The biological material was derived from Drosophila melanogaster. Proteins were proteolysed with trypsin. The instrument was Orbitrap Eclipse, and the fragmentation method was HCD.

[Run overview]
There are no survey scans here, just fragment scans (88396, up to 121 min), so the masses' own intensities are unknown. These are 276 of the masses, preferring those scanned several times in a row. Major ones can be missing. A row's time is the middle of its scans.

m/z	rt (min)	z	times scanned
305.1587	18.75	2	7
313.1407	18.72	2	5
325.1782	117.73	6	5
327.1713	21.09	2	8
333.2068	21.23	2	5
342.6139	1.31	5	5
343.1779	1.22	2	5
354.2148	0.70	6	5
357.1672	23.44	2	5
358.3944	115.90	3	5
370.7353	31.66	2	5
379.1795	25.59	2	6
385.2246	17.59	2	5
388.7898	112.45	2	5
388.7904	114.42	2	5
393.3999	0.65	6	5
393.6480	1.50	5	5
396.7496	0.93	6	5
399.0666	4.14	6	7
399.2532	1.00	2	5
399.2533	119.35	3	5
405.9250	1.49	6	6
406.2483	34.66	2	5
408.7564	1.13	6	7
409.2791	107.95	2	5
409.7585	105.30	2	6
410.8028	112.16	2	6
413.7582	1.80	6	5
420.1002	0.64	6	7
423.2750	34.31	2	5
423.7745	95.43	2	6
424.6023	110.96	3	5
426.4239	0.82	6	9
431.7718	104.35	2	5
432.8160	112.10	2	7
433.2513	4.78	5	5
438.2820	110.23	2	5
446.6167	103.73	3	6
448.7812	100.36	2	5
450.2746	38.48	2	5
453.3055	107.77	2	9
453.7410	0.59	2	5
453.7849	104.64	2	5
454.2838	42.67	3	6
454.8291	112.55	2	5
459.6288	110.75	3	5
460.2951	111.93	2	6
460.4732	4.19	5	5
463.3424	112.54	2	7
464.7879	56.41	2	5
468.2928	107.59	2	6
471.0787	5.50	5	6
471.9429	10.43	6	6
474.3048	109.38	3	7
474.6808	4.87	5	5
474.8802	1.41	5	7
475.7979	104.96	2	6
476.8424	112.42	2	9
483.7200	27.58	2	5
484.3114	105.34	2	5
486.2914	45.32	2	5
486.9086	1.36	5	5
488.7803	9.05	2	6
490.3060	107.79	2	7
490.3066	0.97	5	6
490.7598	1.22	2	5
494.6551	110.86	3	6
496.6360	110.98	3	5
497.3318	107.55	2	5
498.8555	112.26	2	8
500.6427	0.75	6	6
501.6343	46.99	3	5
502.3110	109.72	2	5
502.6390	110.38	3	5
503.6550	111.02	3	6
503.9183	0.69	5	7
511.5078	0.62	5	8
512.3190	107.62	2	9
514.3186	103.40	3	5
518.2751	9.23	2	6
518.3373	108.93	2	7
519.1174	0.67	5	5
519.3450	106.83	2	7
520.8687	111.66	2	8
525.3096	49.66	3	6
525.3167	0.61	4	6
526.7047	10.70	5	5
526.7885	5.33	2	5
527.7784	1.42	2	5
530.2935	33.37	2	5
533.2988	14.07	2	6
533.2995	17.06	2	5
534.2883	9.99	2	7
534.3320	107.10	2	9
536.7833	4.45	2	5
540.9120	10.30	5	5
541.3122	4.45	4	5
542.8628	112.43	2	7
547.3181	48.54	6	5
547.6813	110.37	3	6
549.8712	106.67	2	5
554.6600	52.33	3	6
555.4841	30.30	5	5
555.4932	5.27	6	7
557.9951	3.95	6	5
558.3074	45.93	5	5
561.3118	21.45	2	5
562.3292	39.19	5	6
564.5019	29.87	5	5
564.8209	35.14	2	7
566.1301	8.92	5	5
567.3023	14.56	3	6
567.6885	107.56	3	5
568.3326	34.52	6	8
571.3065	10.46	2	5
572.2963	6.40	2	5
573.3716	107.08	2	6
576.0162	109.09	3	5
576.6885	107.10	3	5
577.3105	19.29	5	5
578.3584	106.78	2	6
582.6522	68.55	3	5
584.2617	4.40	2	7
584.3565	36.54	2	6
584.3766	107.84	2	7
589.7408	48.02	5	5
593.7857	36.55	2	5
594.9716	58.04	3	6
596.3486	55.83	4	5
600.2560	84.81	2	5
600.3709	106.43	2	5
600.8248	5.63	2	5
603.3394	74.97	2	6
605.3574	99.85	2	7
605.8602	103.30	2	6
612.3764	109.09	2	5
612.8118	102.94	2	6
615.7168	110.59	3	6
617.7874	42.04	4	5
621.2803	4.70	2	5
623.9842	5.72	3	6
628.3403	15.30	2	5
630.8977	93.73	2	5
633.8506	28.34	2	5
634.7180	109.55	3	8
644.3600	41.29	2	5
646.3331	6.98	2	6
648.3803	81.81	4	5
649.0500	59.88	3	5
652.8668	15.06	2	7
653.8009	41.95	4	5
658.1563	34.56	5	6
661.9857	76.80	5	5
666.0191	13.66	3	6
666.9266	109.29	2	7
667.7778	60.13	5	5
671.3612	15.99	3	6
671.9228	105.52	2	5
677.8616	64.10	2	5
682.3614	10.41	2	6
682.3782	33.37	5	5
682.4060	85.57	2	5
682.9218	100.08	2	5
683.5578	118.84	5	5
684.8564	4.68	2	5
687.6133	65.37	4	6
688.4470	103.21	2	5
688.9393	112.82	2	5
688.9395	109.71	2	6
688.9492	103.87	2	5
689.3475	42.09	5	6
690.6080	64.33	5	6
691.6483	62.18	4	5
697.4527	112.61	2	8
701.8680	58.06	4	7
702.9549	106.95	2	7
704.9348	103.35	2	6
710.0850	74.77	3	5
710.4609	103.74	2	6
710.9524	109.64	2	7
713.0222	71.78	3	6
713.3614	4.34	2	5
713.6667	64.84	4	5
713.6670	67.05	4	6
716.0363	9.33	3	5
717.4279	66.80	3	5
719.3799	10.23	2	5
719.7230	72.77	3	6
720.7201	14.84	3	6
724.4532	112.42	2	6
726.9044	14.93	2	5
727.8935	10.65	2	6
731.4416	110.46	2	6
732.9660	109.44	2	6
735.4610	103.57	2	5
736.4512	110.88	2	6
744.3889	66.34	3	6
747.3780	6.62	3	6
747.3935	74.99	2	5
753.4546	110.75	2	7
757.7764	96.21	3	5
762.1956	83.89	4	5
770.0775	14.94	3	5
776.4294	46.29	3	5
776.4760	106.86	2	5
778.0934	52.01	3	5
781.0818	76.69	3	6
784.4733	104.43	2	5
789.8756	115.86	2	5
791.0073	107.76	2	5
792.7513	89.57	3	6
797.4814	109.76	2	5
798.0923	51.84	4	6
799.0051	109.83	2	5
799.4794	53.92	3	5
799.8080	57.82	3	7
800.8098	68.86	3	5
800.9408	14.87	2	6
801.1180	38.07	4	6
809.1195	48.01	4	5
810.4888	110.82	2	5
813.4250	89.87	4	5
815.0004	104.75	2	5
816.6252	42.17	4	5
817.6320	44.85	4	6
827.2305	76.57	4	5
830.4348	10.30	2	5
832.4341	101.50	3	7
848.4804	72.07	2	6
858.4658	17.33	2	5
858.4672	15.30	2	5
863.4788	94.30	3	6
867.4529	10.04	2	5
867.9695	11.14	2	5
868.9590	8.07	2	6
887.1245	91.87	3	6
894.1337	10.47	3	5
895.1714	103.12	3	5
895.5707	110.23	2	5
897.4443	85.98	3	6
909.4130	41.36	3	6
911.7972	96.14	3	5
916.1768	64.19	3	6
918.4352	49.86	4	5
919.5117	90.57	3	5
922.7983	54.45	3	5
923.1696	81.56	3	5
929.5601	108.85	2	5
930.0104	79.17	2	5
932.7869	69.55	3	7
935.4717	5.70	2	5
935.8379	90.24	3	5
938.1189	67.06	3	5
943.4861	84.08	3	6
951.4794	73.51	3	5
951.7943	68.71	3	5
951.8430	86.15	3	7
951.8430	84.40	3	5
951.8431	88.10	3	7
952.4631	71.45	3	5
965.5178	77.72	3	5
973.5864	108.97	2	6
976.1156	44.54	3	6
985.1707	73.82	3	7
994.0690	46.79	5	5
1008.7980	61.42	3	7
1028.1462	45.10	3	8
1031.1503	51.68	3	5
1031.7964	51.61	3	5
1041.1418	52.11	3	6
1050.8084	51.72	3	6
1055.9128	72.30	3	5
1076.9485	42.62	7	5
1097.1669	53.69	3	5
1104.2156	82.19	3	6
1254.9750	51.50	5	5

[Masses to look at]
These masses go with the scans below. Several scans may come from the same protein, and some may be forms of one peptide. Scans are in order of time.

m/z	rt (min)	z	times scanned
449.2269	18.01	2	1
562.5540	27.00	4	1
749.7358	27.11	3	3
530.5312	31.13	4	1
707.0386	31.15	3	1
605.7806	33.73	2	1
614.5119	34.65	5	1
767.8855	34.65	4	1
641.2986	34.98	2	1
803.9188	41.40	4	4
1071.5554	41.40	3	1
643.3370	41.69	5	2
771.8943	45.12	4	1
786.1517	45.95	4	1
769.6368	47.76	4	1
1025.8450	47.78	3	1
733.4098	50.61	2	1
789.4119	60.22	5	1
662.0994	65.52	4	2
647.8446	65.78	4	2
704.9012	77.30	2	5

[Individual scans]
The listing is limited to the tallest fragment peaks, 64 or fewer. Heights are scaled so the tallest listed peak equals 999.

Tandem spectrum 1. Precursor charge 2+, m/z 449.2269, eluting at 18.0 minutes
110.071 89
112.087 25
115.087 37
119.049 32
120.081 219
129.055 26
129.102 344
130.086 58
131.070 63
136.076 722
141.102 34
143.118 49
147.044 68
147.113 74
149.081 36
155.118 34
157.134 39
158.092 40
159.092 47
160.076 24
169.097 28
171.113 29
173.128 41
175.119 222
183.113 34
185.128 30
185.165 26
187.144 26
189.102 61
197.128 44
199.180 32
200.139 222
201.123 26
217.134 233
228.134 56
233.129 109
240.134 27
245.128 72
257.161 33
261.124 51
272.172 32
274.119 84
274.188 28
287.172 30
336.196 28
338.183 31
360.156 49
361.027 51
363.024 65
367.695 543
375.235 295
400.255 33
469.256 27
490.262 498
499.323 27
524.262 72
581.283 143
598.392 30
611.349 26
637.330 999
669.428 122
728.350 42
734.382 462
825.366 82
Sequence: YPFDTVR (almost certain)
Source protein: ADP,ATP carrier protein (sesB, Q26365)
Annotation:
ion	m/z
imm R-NH3	112.087
imm F	120.081
imm Y	136.076
y1-NH3	158.092
internal TV-CO	173.128
y1	175.119
internal TV-H2O	183.113
internal TV	201.123
internal PF-CO	217.134
a2	233.129
internal PF	245.128
y2-NH3	257.161
b2	261.124
y2	274.188
internal PFD	360.156
y6(2+)	367.695
y3	375.235
y4	490.262
y5	637.330
y6	734.382

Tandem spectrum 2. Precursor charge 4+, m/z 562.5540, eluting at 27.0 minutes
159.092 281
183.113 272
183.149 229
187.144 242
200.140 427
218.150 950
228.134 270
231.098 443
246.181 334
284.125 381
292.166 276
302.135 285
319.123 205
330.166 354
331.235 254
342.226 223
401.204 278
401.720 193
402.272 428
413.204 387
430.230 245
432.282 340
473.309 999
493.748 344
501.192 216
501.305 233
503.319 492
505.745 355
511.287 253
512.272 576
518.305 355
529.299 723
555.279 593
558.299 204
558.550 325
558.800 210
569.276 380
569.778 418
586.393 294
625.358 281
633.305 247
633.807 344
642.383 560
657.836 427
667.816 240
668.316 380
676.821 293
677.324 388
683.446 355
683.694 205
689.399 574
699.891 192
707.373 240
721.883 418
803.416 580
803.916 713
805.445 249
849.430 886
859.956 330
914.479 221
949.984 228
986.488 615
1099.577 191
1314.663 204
Sequence: KATEVIYKNTLHC[+57.0215]WATIAK (almost certain)
Source protein: ADP,ATP carrier protein (sesB, Q26365)
Annotation:
ion	m/z
imm W	159.092
b2-NH3	183.113
b2	200.140
y2	218.150
internal TE	231.098
internal ATE-H2O	284.125
internal YK	292.166
internal ATE	302.135
internal TEV	330.166
y3	331.235
internal ATEV	401.204
b4-NH3	413.204
b4	430.230
y4	432.282
y8(2+)	493.748
a5	501.305
y5	503.319
b5-H2O	511.287
b5-NH3	512.272
b5	529.299
precursor-NH3(4+)	558.299
precursor-NH3(4+) iso1	558.550
precursor-NH3(4+) iso2	558.800
b6-NH3	625.358
b6	642.383
y11(2+)	657.836
y6	689.399
b12(2+)	699.891
y12(2+)	721.883
y13(2+)	803.416
y13(2+) iso1	803.916
b7	805.445
y7	849.430
y14(2+)	859.956
b16-H2O(2+)	949.984
y8	986.488
y9	1099.577
y11	1314.663

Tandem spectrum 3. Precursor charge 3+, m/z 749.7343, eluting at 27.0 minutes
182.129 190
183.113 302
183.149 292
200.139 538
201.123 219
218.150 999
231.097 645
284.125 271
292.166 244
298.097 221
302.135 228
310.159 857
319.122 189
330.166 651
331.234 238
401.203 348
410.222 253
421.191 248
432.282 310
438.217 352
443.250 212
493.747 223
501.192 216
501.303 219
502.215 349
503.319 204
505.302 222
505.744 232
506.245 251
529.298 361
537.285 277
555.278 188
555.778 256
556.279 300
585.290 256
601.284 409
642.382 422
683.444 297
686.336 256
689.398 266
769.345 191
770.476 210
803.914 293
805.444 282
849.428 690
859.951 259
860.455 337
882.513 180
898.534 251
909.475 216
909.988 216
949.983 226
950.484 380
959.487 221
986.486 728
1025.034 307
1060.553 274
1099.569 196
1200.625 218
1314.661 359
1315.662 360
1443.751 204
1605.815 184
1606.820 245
The same neutral mass as scan 2, at another charge and at about the same time. The peaks in common include that scan's y5, y6, y7, y8, y8(2+), y9, y11 and y14(2+).
Sequence: KATEVIYKNTLHC[+57.0215]WATIAK (almost certain)
Source protein: ADP,ATP carrier protein (sesB, Q26365)
Annotation:
ion	m/z
b2-H2O	182.129
b2-NH3	183.113
b2	200.139
y2-NH3	201.123
y2	218.150
internal ATE-H2O	284.125
internal ATE	302.135
internal TEV	330.166
y3	331.234
internal ATEV	401.203
y4	432.282
internal TEVI	443.250
y8(2+)	493.747
a5	501.303
y5	503.319
b5	529.298
b6	642.382
y6	689.398
b7	805.444
y7	849.428
y14(2+)	859.951
y14(2+) iso1	860.455
b16-H2O(2+)	949.983
b16-H2O(2+) iso1	950.484
y8	986.486
y9	1099.569
y10	1200.625
y11	1314.661
y11 iso1	1315.662
y13	1605.815
y13 iso1	1606.820

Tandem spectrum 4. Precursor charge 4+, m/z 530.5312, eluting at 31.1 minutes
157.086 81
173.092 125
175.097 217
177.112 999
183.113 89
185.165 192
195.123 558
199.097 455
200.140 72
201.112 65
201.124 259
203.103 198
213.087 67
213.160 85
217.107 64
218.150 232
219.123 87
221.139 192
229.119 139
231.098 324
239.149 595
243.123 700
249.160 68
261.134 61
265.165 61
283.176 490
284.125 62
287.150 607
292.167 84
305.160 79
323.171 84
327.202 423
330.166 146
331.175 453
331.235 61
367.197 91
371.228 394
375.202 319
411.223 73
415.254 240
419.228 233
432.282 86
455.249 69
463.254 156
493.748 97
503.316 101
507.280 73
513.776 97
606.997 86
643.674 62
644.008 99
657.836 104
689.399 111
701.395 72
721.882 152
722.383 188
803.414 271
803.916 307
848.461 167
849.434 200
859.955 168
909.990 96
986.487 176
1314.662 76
Compared with scan 3, the neutral mass is about 128.09 Da lighter. Shared peaks include scan 3's y4, y5, y6, y7, y8, y8(2+), y11 and y14(2+).
Sequence: ATEVIYKNTLHC[+57.0215]WATIAK (almost certain)
Source protein: ADP,ATP carrier protein (sesB, Q26365)
Annotation:
ion	m/z
b2	173.092
y2-H2O	200.140
y2-NH3	201.124
y2	218.150
b3-H2O	284.125
internal TEV	330.166
y3	331.235
y9(3+)	367.197
y4-NH3	415.254
y4	432.282
y15(4+)	455.249
y8(2+)	493.748
y5	503.316
y11(2+)	657.836
y6	689.399
y12(2+)	721.882
y12(2+) iso1	722.383
y13(2+)	803.414
y13(2+) iso1	803.916
y7	849.434
y14(2+)	859.955
y8	986.487
y11	1314.662

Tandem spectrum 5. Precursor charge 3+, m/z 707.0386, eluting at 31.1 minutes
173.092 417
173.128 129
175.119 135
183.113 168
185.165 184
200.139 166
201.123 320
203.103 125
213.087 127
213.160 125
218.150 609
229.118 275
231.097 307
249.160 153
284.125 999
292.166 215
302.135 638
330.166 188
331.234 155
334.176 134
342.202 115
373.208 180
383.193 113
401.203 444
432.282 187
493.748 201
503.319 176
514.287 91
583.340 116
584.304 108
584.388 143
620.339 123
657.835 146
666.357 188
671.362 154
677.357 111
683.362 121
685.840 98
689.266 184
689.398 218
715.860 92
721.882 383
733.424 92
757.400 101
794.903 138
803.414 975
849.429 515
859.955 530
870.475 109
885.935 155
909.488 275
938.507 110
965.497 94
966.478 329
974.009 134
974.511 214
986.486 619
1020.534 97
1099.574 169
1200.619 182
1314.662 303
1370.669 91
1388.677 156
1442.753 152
The same neutral mass as scan 4, in a different charge state and at about the same time. Shared peaks include scan 4's y7, y8, y8(2+), y11, y11(2+), y12(2+), y13(2+) and y14(2+).
Sequence: ATEVIYKNTLHC[+57.0215]WATIAK (almost certain)
Source protein: ADP,ATP carrier protein (sesB, Q26365)
Annotation:
ion	m/z
b2	173.092
internal VI-CO	185.165
y2-H2O	200.139
y2-NH3	201.123
internal TE-CO	203.103
internal TE-H2O	213.087
internal VI	213.160
y2	218.150
internal EV	229.118
internal TE	231.097
b3-H2O	284.125
internal YK	292.166
b3	302.135
internal TEV	330.166
y3	331.234
internal EVI	342.202
a4	373.208
b4-H2O	383.193
b4	401.203
y4	432.282
y8(2+)	493.748
y5	503.319
b5	514.287
y11(2+)	657.835
b6	677.357
y17(3+)	683.362
y6	689.398
b12(2+)	715.860
y12(2+)	721.882
y13-NH3(2+)	794.903
y13(2+)	803.414
y7	849.429
y14(2+)	859.955
b15-H2O(2+)	885.935
y15(2+)	909.488
y16-NH3(2+)	965.497
y16(2+)	974.009
y16(2+) iso1	974.511
y8	986.486
b9	1020.534
y9	1099.574
y10	1200.619
y11	1314.662
y12	1442.753

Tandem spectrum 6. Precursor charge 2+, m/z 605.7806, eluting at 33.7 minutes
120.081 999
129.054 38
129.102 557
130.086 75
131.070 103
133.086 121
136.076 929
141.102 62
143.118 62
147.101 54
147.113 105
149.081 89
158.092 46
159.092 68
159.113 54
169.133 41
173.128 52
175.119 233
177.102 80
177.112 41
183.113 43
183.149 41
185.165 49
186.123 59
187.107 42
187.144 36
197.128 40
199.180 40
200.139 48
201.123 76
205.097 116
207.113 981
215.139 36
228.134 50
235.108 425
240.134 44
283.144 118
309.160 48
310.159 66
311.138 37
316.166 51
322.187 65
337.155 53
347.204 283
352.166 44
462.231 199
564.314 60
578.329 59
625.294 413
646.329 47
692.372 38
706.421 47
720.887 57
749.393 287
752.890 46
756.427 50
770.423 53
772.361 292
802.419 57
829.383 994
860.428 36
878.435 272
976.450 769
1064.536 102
Sequence: AYFGFYDTAR (almost certain)
Source protein: ADP,ATP carrier protein (sesB, Q26365)
Annotation:
ion	m/z
imm F	120.081
imm Y	136.076
y1-NH3	158.092
y1	175.119
internal FG-CO	177.102
internal FG	205.097
a2	207.113
b2	235.108
internal YF-CO	283.144
internal YF	311.138
y3	347.204
internal FGF	352.166
y4	462.231
y5	625.294
y6	772.361
y7	829.383
y8	976.450

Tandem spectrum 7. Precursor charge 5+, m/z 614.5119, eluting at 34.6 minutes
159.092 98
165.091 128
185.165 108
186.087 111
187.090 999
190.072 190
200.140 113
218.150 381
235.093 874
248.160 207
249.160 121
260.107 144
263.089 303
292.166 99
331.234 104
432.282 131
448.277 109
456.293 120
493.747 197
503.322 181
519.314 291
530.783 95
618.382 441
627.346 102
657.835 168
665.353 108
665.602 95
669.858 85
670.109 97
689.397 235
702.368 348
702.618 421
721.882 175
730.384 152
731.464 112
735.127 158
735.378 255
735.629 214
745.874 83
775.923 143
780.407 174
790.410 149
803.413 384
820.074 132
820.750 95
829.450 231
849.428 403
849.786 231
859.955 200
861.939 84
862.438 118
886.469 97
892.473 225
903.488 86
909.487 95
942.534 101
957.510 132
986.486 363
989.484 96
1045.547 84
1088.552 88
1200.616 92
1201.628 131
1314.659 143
Against scan 2, this peptide measures about 821.34 Da heavier. Shared peaks include scan 2's y7, y8, y8(2+), y11, y11(2+), y12(2+), y13(2+) and y14(2+).
Sequence: MMMQSGRKATEVIYKNTLHC[+57.0215]WATIAK (almost certain)
Source protein: ADP,ATP carrier protein (sesB, Q26365)
Annotation:
ion	m/z
imm W	159.092
y2-H2O	200.140
y2	218.150
a2	235.093
internal MQ	260.107
b2	263.089
internal YK	292.166
y3	331.234
y4	432.282
y8(2+)	493.747
y5	503.322
y11(2+)	657.835
y6	689.397
y12(2+)	721.882
y13(2+)	803.413
y7	849.428
y22(3+)	849.786
y14(2+)	859.955
y23(3+)	892.473
y15(2+)	909.487
y8	986.486
y10	1200.616
y10 iso1	1201.628
y11	1314.659
Likely interfering peptide: GQEAKLYLAAEKQEYIVATVTK/4 at m/z 614.09, with b2 186.087, y2 248.160, y4 448.277, y5 519.314, y6 618.382, b6 627.346, y7 731.464, b7 790.410, b8 903.488

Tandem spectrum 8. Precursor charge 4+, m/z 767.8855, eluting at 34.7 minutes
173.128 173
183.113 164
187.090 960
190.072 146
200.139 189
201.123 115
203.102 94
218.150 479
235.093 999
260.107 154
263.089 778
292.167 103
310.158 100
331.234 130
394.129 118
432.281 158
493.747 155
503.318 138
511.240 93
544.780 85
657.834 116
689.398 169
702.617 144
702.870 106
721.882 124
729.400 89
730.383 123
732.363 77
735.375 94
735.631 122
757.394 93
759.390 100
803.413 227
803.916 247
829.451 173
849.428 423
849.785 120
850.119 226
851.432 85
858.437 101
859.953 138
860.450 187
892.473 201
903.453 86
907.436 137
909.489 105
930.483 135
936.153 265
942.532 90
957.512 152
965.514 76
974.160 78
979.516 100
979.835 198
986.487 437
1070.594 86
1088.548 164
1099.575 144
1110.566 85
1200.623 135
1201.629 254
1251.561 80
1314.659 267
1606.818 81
The same neutral mass as scan 7, in a different charge state and at about the same time. Shared peaks include scan 7's y11, y11(2+), y12(2+), y13(2+), y14(2+), y15(2+), y22(3+) and y23(3+).
Sequence: MMMQSGRKATEVIYKNTLHC[+57.0215]WATIAK (almost certain)
Source protein: ADP,ATP carrier protein (sesB, Q26365)
Annotation:
ion	m/z
y2-H2O	200.139
y2-NH3	201.123
y2	218.150
a2	235.093
internal MQ	260.107
b2	263.089
internal YK	292.167
y3	331.234
b3	394.129
y4	432.281
y8(2+)	493.747
y5	503.318
b9(2+)	511.240
y11(2+)	657.834
y6	689.398
y12(2+)	721.882
b13(2+)	732.363
y13(2+)	803.413
y13(2+) iso1	803.916
y7	849.428
y22(3+)	849.785
y22(3+) iso1	850.119
y14(2+)	859.953
y14(2+) iso1	860.450
y23(3+)	892.473
y15(2+)	909.489
y24(3+)	936.153
y25(3+)	979.835
y8	986.487
y9	1099.575
b19(2+)	1110.566
y10	1200.623
b11	1251.561
y11	1314.659

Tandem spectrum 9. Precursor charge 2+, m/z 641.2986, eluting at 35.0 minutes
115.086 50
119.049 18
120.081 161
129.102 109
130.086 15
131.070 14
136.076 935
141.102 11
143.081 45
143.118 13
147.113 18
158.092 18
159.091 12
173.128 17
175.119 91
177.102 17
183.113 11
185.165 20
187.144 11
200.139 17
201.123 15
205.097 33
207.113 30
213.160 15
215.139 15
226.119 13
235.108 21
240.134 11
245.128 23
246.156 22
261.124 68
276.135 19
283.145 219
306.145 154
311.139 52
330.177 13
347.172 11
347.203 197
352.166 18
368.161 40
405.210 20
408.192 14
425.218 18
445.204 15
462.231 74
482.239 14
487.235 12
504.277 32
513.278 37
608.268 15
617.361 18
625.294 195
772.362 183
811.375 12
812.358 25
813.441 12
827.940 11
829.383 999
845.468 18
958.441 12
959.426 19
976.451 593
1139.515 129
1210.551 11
Compared with scan 6, this peptide measures about 71.04 Da heavier. The peaks in common include scan 6's y1, y3, y4, y5, y6, y7 and y8. Shifted by that mass: scan 6's b2 to 306.145 (b3 here).
Sequence: AAYFGFYDTAR (almost certain)
Source protein: ADP,ATP carrier protein (sesB, Q26365)
Annotation:
ion	m/z
a2	115.086
imm F	120.081
imm Y	136.076
b2	143.081
y1-NH3	158.092
y1	175.119
internal FG-CO	177.102
internal FG	205.097
internal AY-CO	207.113
internal AY	235.108
y2	246.156
internal YF-CO	283.145
b3	306.145
internal YF	311.139
y3-NH3	330.177
y3	347.203
internal FGF	352.166
internal YFG	368.161
y4-NH3	445.204
y4	462.231
y5-NH3	608.268
y5	625.294
y6	772.362
y7-H2O	811.375
y7-NH3	812.358
y7	829.383
y8-H2O	958.441
y8-NH3	959.426
y8	976.451
y9	1139.515
y10	1210.551

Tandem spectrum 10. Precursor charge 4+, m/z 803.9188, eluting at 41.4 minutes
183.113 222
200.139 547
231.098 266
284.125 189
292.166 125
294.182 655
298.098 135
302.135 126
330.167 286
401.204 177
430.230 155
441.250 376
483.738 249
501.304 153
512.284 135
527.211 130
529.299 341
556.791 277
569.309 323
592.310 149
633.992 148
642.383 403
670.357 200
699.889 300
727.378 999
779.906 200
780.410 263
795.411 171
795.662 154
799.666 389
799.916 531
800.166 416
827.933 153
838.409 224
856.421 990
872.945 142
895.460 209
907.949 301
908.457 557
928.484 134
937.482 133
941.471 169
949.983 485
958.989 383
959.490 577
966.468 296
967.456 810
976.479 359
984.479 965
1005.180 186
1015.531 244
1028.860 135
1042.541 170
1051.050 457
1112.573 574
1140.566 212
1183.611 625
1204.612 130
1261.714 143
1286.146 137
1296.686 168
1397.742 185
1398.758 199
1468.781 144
Against scan 2, this peptide measures about 965.46 Da heavier. Recurring here: scan 2's b2, b4, b5, b6 and b12(2+). Shifted by that mass, divided by the ion's charge: scan 2's y2 to 1183.611 (y11 here), y3 to 1296.686 (y12 here), y4 to 1397.742 (y13 here), y5 to 1468.781 (y14 here), y8(2+) to 976.479 (y17(2+) here).
Sequence: KATEVIYKNTLHC[+57.0215]WATIAKQEGTGAFFK (almost certain)
Source protein: ADP,ATP carrier protein (sesB, Q26365)
Annotation:
ion	m/z
b2-NH3	183.113
b2	200.139
internal TE	231.098
internal ATE-H2O	284.125
internal YK	292.166
y2	294.182
internal HC[+57.0215]	298.098
internal ATE	302.135
internal TEV	330.167
internal ATEV	401.204
b4	430.230
y3	441.250
y9-H2O(2+)	483.738
a5	501.304
y4	512.284
b5	529.299
y10(2+)	556.791
y5	569.309
y11(2+)	592.310
b6	642.383
y6	670.357
b12(2+)	699.889
y7	727.378
b13(2+)	779.906
b13(2+) iso1	780.410
precursor-NH3(4+)	799.666
precursor-NH3(4+) iso1	799.916
precursor-NH3(4+) iso2	800.166
y15(2+)	827.933
y8-H2O	838.409
y8	856.421
b14(2+)	872.945
y23(3+)	895.460
y16(2+)	907.949
b15(2+)	908.457
y24(3+)	928.484
b16-H2O(2+)	949.983
b16(2+)	958.989
b16(2+) iso1	959.490
y9-H2O	966.468
y9-NH3	967.456
y17(2+)	976.479
y9	984.479
y26(3+)	1005.180
b17(2+)	1015.531
y27(3+)	1028.860
b18-NH3(2+)	1042.541
b18(2+)	1051.050
y10	1112.573
y20(2+)	1140.566
y11	1183.611
y21(2+)	1204.612
b11	1261.714
y22(2+)	1286.146
y12	1296.686
y13	1397.742
y14	1468.781

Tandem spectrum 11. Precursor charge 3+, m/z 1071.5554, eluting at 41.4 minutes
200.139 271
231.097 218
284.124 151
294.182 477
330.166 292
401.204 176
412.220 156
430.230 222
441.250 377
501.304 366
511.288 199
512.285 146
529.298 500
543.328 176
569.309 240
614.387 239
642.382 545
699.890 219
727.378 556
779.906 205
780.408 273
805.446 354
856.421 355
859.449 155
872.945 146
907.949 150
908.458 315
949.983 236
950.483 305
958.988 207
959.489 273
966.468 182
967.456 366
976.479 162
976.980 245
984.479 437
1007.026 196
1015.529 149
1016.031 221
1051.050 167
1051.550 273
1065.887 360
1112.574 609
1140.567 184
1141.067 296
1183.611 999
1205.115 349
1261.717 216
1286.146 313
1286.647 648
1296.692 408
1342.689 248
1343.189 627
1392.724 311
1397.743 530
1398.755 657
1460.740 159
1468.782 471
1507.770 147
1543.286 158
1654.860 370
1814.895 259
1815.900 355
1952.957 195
Same neutral mass as scan 10, at another charge and at about the same time. The peaks in common include scan 10's y11, y12, y13, y14, y16(2+), y17(2+), y20(2+) and y22(2+).
Sequence: KATEVIYKNTLHC[+57.0215]WATIAKQEGTGAFFK (almost certain)
Source protein: ADP,ATP carrier protein (sesB, Q26365)
Annotation:
ion	m/z
b2	200.139
internal TE	231.097
y2	294.182
internal TEV	330.166
internal ATEV	401.204
b4-H2O	412.220
b4	430.230
y3	441.250
a5	501.304
b5-H2O	511.288
y4	512.285
b5	529.298
y5	569.309
a6	614.387
b6	642.382
b12(2+)	699.890
y7	727.378
b13(2+)	779.906
b13(2+) iso1	780.408
b7	805.446
y8	856.421
b14(2+)	872.945
y16(2+)	907.949
b15(2+)	908.458
b16-H2O(2+)	949.983
b16-NH3(2+)	950.483
b16(2+)	958.988
b16(2+) iso1	959.489
y9-H2O	966.468
y9-NH3	967.456
y17(2+)	976.479
y17(2+) iso1	976.980
y9	984.479
b17-NH3(2+)	1007.026
b17(2+)	1015.529
b17(2+) iso1	1016.031
b18(2+)	1051.050
b18(2+) iso1	1051.550
precursor-NH3(3+)	1065.887
y10	1112.574
y20(2+)	1140.567
y20(2+) iso1	1141.067
y11	1183.611
b11	1261.717
y22(2+)	1286.146
y22(2+) iso1	1286.647
y12	1296.692
y23(2+)	1342.689
y23(2+) iso1	1343.189
y13	1397.743
y13 iso1	1398.755
y14	1468.782
y15	1654.860
y16	1814.895
y16 iso1	1815.900

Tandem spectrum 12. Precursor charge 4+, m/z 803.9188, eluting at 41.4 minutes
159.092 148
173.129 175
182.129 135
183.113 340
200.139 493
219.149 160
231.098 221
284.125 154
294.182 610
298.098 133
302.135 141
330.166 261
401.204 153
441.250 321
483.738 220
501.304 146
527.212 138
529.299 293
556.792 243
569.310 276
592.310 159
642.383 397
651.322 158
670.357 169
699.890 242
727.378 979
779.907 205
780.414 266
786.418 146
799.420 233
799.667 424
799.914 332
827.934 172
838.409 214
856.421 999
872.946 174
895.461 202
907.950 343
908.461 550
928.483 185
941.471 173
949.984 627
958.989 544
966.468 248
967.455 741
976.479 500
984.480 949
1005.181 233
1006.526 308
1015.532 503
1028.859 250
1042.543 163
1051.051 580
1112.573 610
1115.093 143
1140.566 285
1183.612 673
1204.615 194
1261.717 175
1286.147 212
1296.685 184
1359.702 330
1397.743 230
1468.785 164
The same precursor as scan 10 and at about the same time. Shared peaks include that scan's y17(2+), y20(2+), y21(2+), y22(2+), y23(3+), y24(3+), y26(3+) and y27(3+).
Sequence: KATEVIYKNTLHC[+57.0215]WATIAKQEGTGAFFK (almost certain)
Source protein: ADP,ATP carrier protein (sesB, Q26365)
Annotation:
ion	m/z
imm W	159.092
b2-H2O	182.129
b2-NH3	183.113
b2	200.139
internal TE	231.098
internal ATE-H2O	284.125
y2	294.182
internal HC[+57.0215]	298.098
internal ATE	302.135
internal TEV	330.166
internal ATEV	401.204
y3	441.250
y9-H2O(2+)	483.738
a5	501.304
b5	529.299
y10(2+)	556.792
y5	569.310
y11(2+)	592.310
b6	642.383
y17(3+)	651.322
y6	670.357
b12(2+)	699.890
y7	727.378
b13(2+)	779.907
b13(2+) iso1	780.414
b20(3+)	786.418
precursor-H2O(4+)	799.420
precursor-NH3(4+)	799.667
precursor-NH3(4+) iso1	799.914
y15(2+)	827.934
y8-H2O	838.409
y8	856.421
b14(2+)	872.946
y23(3+)	895.461
y16(2+)	907.950
b15(2+)	908.461
y24(3+)	928.483
b16-H2O(2+)	949.984
b16(2+)	958.989
y9-H2O	966.468
y9-NH3	967.455
y17(2+)	976.479
y9	984.480
y26(3+)	1005.181
b17-H2O(2+)	1006.526
b17(2+)	1015.532
y27(3+)	1028.859
b18-NH3(2+)	1042.543
b18(2+)	1051.051
y10	1112.573
b19(2+)	1115.093
y20(2+)	1140.566
y11	1183.612
y21(2+)	1204.615
b11	1261.717
y22(2+)	1286.147
y12	1296.685
y13	1397.743
y14	1468.785

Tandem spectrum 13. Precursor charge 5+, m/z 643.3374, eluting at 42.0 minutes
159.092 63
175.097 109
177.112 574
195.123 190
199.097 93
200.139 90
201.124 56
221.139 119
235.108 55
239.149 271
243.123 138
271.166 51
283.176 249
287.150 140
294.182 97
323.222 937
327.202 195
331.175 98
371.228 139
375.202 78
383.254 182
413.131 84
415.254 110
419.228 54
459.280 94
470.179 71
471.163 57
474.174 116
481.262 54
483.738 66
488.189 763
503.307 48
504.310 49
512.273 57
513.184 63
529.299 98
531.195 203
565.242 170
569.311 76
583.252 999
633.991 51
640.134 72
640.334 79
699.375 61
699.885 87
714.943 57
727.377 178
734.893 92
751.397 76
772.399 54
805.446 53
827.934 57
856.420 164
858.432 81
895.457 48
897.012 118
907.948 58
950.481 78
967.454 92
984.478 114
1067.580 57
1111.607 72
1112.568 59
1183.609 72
Same neutral mass as scan 10, at another charge. The peaks in common include that scan's y7, y8, y9, y10, y11, y15(2+), y16(2+) and y23(3+).
Sequence: KATEVIYKNTLHC[+57.0215]WATIAKQEGTGAFFK (almost certain)
Source protein: ADP,ATP carrier protein (sesB, Q26365)
Annotation:
ion	m/z
imm W	159.092
b2	200.139
b3-H2O	283.176
y2	294.182
y9-H2O(2+)	483.738
b5-NH3	512.273
b5	529.299
y5	569.311
y12-NH3(2+)	640.334
y13(2+)	699.375
b12(2+)	699.885
y7	727.377
y14(2+)	734.893
b7	805.446
y15(2+)	827.934
y8	856.420
y23(3+)	895.457
y16(2+)	907.948
b16-NH3(2+)	950.481
y9-NH3	967.454
y9	984.478
y10	1112.568
y11	1183.609

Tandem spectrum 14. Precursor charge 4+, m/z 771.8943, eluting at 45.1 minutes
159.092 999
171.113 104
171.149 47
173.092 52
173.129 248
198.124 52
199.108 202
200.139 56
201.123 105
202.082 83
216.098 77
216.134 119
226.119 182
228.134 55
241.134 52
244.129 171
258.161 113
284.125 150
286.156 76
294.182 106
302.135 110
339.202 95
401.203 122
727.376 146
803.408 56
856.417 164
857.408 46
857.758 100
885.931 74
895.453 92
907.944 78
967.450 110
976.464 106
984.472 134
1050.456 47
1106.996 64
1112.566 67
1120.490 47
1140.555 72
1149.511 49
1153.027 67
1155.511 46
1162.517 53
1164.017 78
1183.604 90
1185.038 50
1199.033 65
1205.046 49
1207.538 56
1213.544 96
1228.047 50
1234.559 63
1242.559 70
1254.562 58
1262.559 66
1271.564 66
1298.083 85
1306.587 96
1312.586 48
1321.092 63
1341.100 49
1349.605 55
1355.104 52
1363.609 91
Against scan 11, the neutral mass is about 128.10 Da lighter. Recurring here: scan 11's y7, y8, y9, y10, y11, y16(2+), y17(2+) and y20(2+). Shifted by that mass: scan 11's b4 to 302.135 (b3 here), b5 to 401.203 (b4 here).
Sequence: ATEVIYKNTLHC[+57.0215]WATIAKQEGTGAFFK (almost certain)
Source protein: ADP,ATP carrier protein (sesB, Q26365)
Annotation:
ion	m/z
imm W	159.092
b2	173.092
internal AK	200.139
internal NT	216.098
b3-H2O	284.125
y2	294.182
b3	302.135
b4	401.203
y7	727.376
y21(3+)	803.408
y8	856.417
y22(3+)	857.758
b15-H2O(2+)	885.931
y23(3+)	895.453
y16(2+)	907.944
y9-NH3	967.450
y17(2+)	976.464
y9	984.472
y10	1112.566
y20(2+)	1140.555
y11	1183.604

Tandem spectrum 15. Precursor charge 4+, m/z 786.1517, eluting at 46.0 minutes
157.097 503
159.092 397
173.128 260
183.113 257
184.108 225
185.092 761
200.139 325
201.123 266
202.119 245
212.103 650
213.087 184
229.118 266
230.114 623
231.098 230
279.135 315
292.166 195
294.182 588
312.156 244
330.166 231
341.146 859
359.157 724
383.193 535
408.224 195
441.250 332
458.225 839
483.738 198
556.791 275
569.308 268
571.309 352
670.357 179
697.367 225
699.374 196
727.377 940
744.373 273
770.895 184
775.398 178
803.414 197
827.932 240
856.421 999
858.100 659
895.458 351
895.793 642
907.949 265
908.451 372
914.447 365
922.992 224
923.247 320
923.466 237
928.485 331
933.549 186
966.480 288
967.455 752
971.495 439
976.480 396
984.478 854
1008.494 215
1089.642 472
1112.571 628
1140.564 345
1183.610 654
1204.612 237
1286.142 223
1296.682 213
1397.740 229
Against scan 14, the neutral mass is about 57.03 Da heavier. Recurring here: that scan's y9, y10, y11, y16(2+), y17(2+), y20(2+), y21(3+) and y23(3+). Moved by the same mass: that scan's b3 to 359.157, b4 to 458.225.
Sequence: [+57.0215]-ATEVIYKNTLHC[+57.0215]WATIAKQEGTGAFFK (more likely than not)
Source protein: ADP,ATP carrier protein (sesB, Q26365), if the peptide is right
Annotation:
ion	m/z
imm W	159.092
internal AK	200.139
internal EV-CO	201.123
a2	202.119
b2-H2O	212.103
internal TE-H2O	213.087
internal EV	229.118
b2	230.114
internal TE	231.098
internal YK	292.166
y2	294.182
internal TEV-H2O	312.156
internal TEV	330.166
b3-H2O	341.146
b3	359.157
y3	441.250
b4	458.225
y9-H2O(2+)	483.738
y10(2+)	556.791
y5	569.308
b5	571.309
y6	670.357
y13(2+)	699.374
y7	727.377
b12(2+)	744.373
y21(3+)	803.414
y15(2+)	827.932
y8	856.421
y23(3+)	895.458
y23(3+) iso1	895.793
y16(2+)	907.949
y16(2+) iso1	908.451
b15-H2O(2+)	914.447
y24(3+)	928.485
y9-NH3	967.455
y25(3+)	971.495
y17(2+)	976.480
y9	984.478
y10	1112.571
y20(2+)	1140.564
y11	1183.610
y21(2+)	1204.612
y22(2+)	1286.142
y12	1296.682
y13	1397.740

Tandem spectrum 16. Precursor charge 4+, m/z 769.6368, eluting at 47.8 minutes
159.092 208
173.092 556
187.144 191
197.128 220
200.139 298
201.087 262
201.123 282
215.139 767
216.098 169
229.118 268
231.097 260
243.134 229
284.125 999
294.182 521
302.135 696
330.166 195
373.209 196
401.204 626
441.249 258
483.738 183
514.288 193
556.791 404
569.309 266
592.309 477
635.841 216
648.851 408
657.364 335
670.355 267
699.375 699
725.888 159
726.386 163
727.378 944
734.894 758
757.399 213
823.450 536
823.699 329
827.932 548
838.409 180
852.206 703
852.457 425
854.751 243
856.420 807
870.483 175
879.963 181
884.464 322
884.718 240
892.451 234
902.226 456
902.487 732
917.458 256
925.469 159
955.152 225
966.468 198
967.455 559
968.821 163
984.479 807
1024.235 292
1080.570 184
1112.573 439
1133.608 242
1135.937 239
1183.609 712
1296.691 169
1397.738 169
Against scan 14, this peptide measures about 9.03 Da lighter. The peaks in common include that scan's b3, b4, y2, y7, y8, y9, y10 and y11. Shifted by that mass, divided by the ion's charge: scan 14's y22(3+) to 854.751, y23(3+) to 892.451.
Sequence: ATEVIYKNTLHC[+47.9847]WATIAKQEGTGAFFK (highly likely)
Source protein: ADP,ATP carrier protein (sesB, Q26365)
Annotation:
ion	m/z
imm W	159.092
b2	173.092
internal TL-CO	187.144
internal TL-H2O	197.128
internal AK	200.139
internal EV-CO	201.123
internal TL	215.139
internal NT	216.098
internal EV	229.118
internal TE	231.097
b3-H2O	284.125
y2	294.182
b3	302.135
internal TEV	330.166
a4	373.209
b4	401.204
y3	441.249
y9-H2O(2+)	483.738
b5	514.288
y10(2+)	556.791
y5	569.309
y11(2+)	592.309
b11(2+)	635.841
y12(2+)	648.851
y6	670.355
y13(2+)	699.375
y14-H2O(2+)	725.888
y14-NH3(2+)	726.386
y7	727.378
y14(2+)	734.894
y15(2+)	827.932
y8-H2O	838.409
y22(3+)	854.751
y8	856.420
y23(3+)	892.451
y24(3+)	925.469
y9-H2O	966.468
y9-NH3	967.455
y9	984.479
y10	1112.573
y11	1183.609
y12	1296.691
y13	1397.738

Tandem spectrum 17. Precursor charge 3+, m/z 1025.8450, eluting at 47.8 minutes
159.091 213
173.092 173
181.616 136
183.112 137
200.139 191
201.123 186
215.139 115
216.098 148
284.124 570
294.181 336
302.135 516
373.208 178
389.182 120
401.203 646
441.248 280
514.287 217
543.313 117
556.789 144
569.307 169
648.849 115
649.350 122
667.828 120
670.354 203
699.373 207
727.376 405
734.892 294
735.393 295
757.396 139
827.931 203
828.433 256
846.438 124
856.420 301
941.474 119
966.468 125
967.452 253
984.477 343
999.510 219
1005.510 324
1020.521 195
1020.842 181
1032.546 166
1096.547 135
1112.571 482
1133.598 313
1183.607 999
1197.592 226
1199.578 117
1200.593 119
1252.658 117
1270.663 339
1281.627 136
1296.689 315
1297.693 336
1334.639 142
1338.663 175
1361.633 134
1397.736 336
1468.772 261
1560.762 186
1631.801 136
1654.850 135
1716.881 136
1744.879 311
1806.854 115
Same neutral mass as scan 16, at another charge and at about the same time. The peaks in common include that scan's y10(2+), y11, y12, y12(2+), y13, y13(2+), y14(2+) and y15(2+).
Sequence: ATEVIYKNTLHC[+47.9847]WATIAKQEGTGAFFK (highly likely)
Source protein: ADP,ATP carrier protein (sesB, Q26365)
Annotation:
ion	m/z
imm W	159.091
b2	173.092
internal AK	200.139
internal TL	215.139
internal NT	216.098
b3-H2O	284.124
y2	294.181
b3	302.135
a4	373.208
b4	401.203
y3	441.248
b5	514.287
y10(2+)	556.789
y5	569.307
y12(2+)	648.849
y12(2+) iso1	649.350
y6	670.354
y13(2+)	699.373
y7	727.376
y14(2+)	734.892
y14(2+) iso1	735.393
y15(2+)	827.931
y15(2+) iso1	828.433
y8	856.420
y9-H2O	966.468
y9-NH3	967.452
y9	984.477
y10	1112.571
y11	1183.607
b11-H2O	1252.658
y22(2+)	1281.627
y12	1296.689
y12 iso1	1297.693
y13	1397.736
y14	1468.772
y15	1654.850

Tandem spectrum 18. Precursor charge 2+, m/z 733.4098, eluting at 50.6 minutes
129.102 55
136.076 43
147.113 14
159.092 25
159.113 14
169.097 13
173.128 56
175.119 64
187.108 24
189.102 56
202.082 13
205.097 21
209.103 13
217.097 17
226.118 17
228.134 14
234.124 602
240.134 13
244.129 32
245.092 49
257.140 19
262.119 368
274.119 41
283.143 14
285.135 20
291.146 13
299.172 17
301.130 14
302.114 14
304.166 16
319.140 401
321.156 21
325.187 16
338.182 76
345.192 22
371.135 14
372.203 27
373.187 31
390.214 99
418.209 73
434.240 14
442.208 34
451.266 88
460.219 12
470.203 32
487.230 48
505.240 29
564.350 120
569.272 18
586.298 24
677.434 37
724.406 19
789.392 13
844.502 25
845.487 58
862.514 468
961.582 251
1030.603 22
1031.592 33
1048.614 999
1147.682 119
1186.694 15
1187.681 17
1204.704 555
Sequence: [+57.0215]-GFGVSVQGIIIYR (about even)
Source protein: ADP,ATP carrier protein (sesB, Q26365), if the peptide is right
Annotation:
ion	m/z
imm Y	136.076
internal VS-CO	159.113
internal VS-H2O	169.097
y1	175.119
internal VS	187.108
internal FG	205.097
internal GVS-H2O	226.118
internal VQ	228.134
a2	234.124
internal GVS	244.129
b2	262.119
a3	291.146
internal QGI	299.172
b3-H2O	301.130
internal FGV	304.166
b3	319.140
y2-NH3	321.156
y2	338.182
a4	390.214
b4	418.209
y3-NH3	434.240
y3	451.266
b5-H2O	487.230
b5	505.240
y4	564.350
b6-H2O	586.298
y5	677.434
precursor-H2O(2+)	724.406
b8	789.392
y7-NH3	845.487
y7	862.514
y8	961.582
y9-H2O	1030.603
y9-NH3	1031.592
y9	1048.614
y10	1147.682
y11-H2O	1186.694
y11-NH3	1187.681
y11	1204.704

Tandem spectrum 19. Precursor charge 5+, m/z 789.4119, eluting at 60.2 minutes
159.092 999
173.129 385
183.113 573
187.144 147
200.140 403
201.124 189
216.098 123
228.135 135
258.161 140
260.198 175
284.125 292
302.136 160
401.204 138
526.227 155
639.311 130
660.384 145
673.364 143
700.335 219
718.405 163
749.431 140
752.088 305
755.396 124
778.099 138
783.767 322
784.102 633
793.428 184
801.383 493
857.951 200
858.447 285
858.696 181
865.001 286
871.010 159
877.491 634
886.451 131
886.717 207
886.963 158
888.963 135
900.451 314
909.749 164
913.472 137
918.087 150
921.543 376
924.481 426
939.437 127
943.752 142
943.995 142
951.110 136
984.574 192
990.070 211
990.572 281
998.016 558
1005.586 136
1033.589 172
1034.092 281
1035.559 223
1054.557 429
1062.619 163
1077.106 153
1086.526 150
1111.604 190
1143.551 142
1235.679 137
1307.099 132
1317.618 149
Sequence: ATEVIYKNTLHC[+57.0215]WATIAKQEGTGAFFKGAFSNILR (about even)
Source protein: ADP,ATP carrier protein (sesB, Q26365), if the peptide is right
Annotation:
ion	m/z
imm W	159.092
internal GTG	216.098
b3-H2O	284.125
b3	302.136
b4	401.204
y6	749.431
y15(2+)	793.428
y16(2+)	857.951
y16(2+) iso1	858.447
y8	877.491
y17-NH3(2+)	913.472
y9	1005.586
Likely interfering peptide: SAYSQMLIGVSSGWVTGYTTMK/3 at m/z 789.72, with y6 700.335, y7 801.383, y8 900.451, y9 1086.526, y10 1143.551, y12 1317.618

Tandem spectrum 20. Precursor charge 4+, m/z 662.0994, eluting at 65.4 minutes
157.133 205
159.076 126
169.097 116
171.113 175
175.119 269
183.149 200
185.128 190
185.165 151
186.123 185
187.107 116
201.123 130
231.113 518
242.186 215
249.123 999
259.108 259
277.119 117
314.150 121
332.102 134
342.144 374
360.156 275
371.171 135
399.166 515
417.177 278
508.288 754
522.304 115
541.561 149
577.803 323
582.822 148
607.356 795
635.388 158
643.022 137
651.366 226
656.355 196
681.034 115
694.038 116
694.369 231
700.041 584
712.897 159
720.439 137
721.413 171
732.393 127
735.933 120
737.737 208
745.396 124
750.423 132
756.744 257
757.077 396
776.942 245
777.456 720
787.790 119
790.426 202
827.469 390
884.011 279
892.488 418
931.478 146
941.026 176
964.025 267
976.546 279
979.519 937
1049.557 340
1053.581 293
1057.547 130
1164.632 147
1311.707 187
Sequence: EFTGLGNC[+57.0215]LTKIFK[+57.0215]SDGIVGLYR (highly likely)
Source protein: ADP,ATP carrier protein (sesB, Q26365)
Annotation:
ion	m/z
internal TG	159.076
internal GL	171.113
y1	175.119
internal KI	242.186
a2	249.123
b2-H2O	259.108
b2	277.119
internal GNC[+57.0215]	332.102
b3-H2O	360.156
b4-H2O	417.177
y4	508.288
y10(2+)	582.822
y5	607.356
y16(3+)	643.022
y11(2+)	656.355
y17(3+)	681.034
y18(3+)	700.041
y12(2+)	712.897
y6	720.439
y19(3+)	737.737
y20(3+)	756.744
y20(3+) iso1	757.077
y13(2+)	776.942
y7	777.456
y21(3+)	790.426
y14(2+)	827.469
y15(2+)	884.011
y8	892.488
y16(2+)	964.025
y9	979.519
y18(2+)	1049.557
y10	1164.632
y11	1311.707

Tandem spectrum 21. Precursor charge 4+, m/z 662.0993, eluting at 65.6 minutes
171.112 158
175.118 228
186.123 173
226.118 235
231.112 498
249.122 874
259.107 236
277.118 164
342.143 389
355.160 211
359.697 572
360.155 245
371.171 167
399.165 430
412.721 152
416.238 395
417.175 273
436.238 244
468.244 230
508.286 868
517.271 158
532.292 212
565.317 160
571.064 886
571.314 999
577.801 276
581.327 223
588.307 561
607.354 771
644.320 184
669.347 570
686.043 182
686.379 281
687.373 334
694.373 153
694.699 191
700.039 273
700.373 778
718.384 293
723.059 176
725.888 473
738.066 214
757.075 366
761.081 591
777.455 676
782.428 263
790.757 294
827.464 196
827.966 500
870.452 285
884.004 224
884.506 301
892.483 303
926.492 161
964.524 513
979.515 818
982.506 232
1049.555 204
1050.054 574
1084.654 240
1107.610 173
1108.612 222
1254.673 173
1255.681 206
Same precursor as scan 20 and at about the same time. A modification may sit on another residue here, which would move the fragments between the two sites. Recurring here: that scan's y5, y7, y8, y9, y14(2+), y15(2+), y18(2+) and y18(3+).
Sequence: EFTGLGNC[+57.0215]LTK[+57.0215]IFKSDGIVGLYR (more likely than not)
Source protein: ADP,ATP carrier protein (sesB, Q26365), if the peptide is right
Annotation:
ion	m/z
y1	175.118
a2	249.122
b2-H2O	259.107
b2	277.118
b3-H2O	360.155
b4-H2O	417.175
y4	508.286
y5	607.354
y18(3+)	700.039
y7	777.455
y14(2+)	827.464
y15(2+)	884.004
y15(2+) iso1	884.506
y8	892.483
y9	979.515
y18(2+)	1049.555
y10	1107.610
y10 iso1	1108.612
y11	1254.673
y11 iso1	1255.681

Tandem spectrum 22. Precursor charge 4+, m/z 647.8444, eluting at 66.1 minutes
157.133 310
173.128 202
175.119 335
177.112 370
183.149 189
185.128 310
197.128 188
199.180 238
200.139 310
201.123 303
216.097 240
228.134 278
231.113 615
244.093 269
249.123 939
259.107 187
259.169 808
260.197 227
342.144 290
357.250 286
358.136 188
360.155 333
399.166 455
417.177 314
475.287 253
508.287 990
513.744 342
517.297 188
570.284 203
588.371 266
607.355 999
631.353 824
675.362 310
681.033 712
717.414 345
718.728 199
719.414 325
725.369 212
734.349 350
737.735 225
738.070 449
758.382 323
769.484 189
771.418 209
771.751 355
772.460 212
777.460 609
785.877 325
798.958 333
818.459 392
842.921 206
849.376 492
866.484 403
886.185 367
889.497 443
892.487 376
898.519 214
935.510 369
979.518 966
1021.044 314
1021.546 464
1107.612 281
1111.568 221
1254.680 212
Compared with scan 20, this peptide measures about 57.02 Da lighter. Recurring here: scan 20's y1, y4, y5, y7, y8 and y9. Moved by the same mass, divided by the ion's charge: that scan's y10 to 1107.612, y11 to 1254.680, y14(2+) to 798.958, y16(2+) to 935.510, y18(2+) to 1021.044.
Sequence: EFTGLGNC[+57.0215]LTKIFKSDGIVGLYR (almost certain)
Source protein: ADP,ATP carrier protein (sesB, Q26365)
Annotation:
ion	m/z
y1	175.119
internal GLG	228.134
a2	249.123
b2-H2O	259.107
b3-H2O	360.155
b4-H2O	417.177
y4	508.287
y5	607.355
y18(3+)	681.033
y19(3+)	718.728
y20(3+)	737.735
y20(3+) iso1	738.070
y21(3+)	771.418
y21(3+) iso1	771.751
y7	777.460
y14(2+)	798.958
y8	892.487
y16(2+)	935.510
y9	979.518
y18(2+)	1021.044
y18(2+) iso1	1021.546
y10	1107.612
y11	1254.680

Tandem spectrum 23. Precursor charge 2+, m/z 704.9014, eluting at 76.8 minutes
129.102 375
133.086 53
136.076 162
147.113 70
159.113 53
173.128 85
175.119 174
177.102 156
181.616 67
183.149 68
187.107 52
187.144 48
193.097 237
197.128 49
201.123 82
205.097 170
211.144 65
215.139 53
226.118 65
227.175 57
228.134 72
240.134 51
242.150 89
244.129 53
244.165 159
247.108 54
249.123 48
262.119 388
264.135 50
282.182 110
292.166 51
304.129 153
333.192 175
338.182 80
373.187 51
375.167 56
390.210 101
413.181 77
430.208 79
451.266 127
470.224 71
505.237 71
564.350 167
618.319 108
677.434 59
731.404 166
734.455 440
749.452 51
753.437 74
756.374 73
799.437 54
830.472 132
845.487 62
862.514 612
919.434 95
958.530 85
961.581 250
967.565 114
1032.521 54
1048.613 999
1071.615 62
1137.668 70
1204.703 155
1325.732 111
Sequence: GFGVSVQGIIIYR (almost certain)
Source protein: ADP,ATP carrier protein (sesB, Q26365)
Annotation:
ion	m/z
imm Y	136.076
internal VS-CO	159.113
y1	175.119
a2	177.102
internal VS	187.107
b2	205.097
internal GVS-H2O	226.118
internal II	227.175
internal VQ	228.134
internal GVS	244.129
b3	262.119
y2	338.182
b5-H2O	430.208
y3	451.266
y4	564.350
y5	677.434
y6	734.455
y7-NH3	845.487
y7	862.514
b10	958.530
y8	961.581
y9	1048.613
b11	1071.615
y11	1204.703

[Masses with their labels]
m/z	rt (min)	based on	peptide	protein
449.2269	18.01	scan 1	YPFDTVR	sesB
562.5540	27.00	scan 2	KATEVIYKNTLHC[+57.0215]WATIAK	sesB
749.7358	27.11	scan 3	KATEVIYKNTLHC[+57.0215]WATIAK	sesB
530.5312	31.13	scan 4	ATEVIYKNTLHC[+57.0215]WATIAK	sesB
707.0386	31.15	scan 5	ATEVIYKNTLHC[+57.0215]WATIAK	sesB
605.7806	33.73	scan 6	AYFGFYDTAR	sesB
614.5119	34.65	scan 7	MMMQSGRKATEVIYKNTLHC[+57.0215]WATIAK	sesB
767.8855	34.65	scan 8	MMMQSGRKATEVIYKNTLHC[+57.0215]WATIAK	sesB
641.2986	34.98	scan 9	AAYFGFYDTAR	sesB
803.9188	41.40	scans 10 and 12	KATEVIYKNTLHC[+57.0215]WATIAKQEGTGAFFK	sesB
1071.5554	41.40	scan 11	KATEVIYKNTLHC[+57.0215]WATIAKQEGTGAFFK	sesB
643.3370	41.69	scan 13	KATEVIYKNTLHC[+57.0215]WATIAKQEGTGAFFK	sesB
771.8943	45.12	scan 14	ATEVIYKNTLHC[+57.0215]WATIAKQEGTGAFFK	sesB
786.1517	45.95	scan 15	[+57.0215]-ATEVIYKNTLHC[+57.0215]WATIAKQEGTGAFFK (uncertain)	sesB, if the peptide is right
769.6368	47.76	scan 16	ATEVIYKNTLHC[+47.9847]WATIAKQEGTGAFFK	sesB
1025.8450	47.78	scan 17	ATEVIYKNTLHC[+47.9847]WATIAKQEGTGAFFK	sesB
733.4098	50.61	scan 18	[+57.0215]-GFGVSVQGIIIYR (uncertain)	sesB, if the peptide is right
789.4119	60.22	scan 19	ATEVIYKNTLHC[+57.0215]WATIAKQEGTGAFFKGAFSNILR (uncertain)	sesB, if the peptide is right
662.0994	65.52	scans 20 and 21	EFTGLGNC[+57.0215]LTKIFK[+57.0215]SDGIVGLYR	sesB
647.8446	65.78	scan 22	EFTGLGNC[+57.0215]LTKIFKSDGIVGLYR	sesB
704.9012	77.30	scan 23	GFGVSVQGIIIYR	sesB

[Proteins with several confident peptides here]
- Scans 1, 2, 3, 4, 5, 6, 7, 8, 9, 10, 11, 12, 13, 14, 16, 17, 20, 22 and 23: 10 peptides of ADP,ATP carrier protein (sesB, Q26365). These scans cover residues 167-213, 243-249 and 252-286 of its 312 residues. Scans 15, 18, 19 and 21 may belong here too.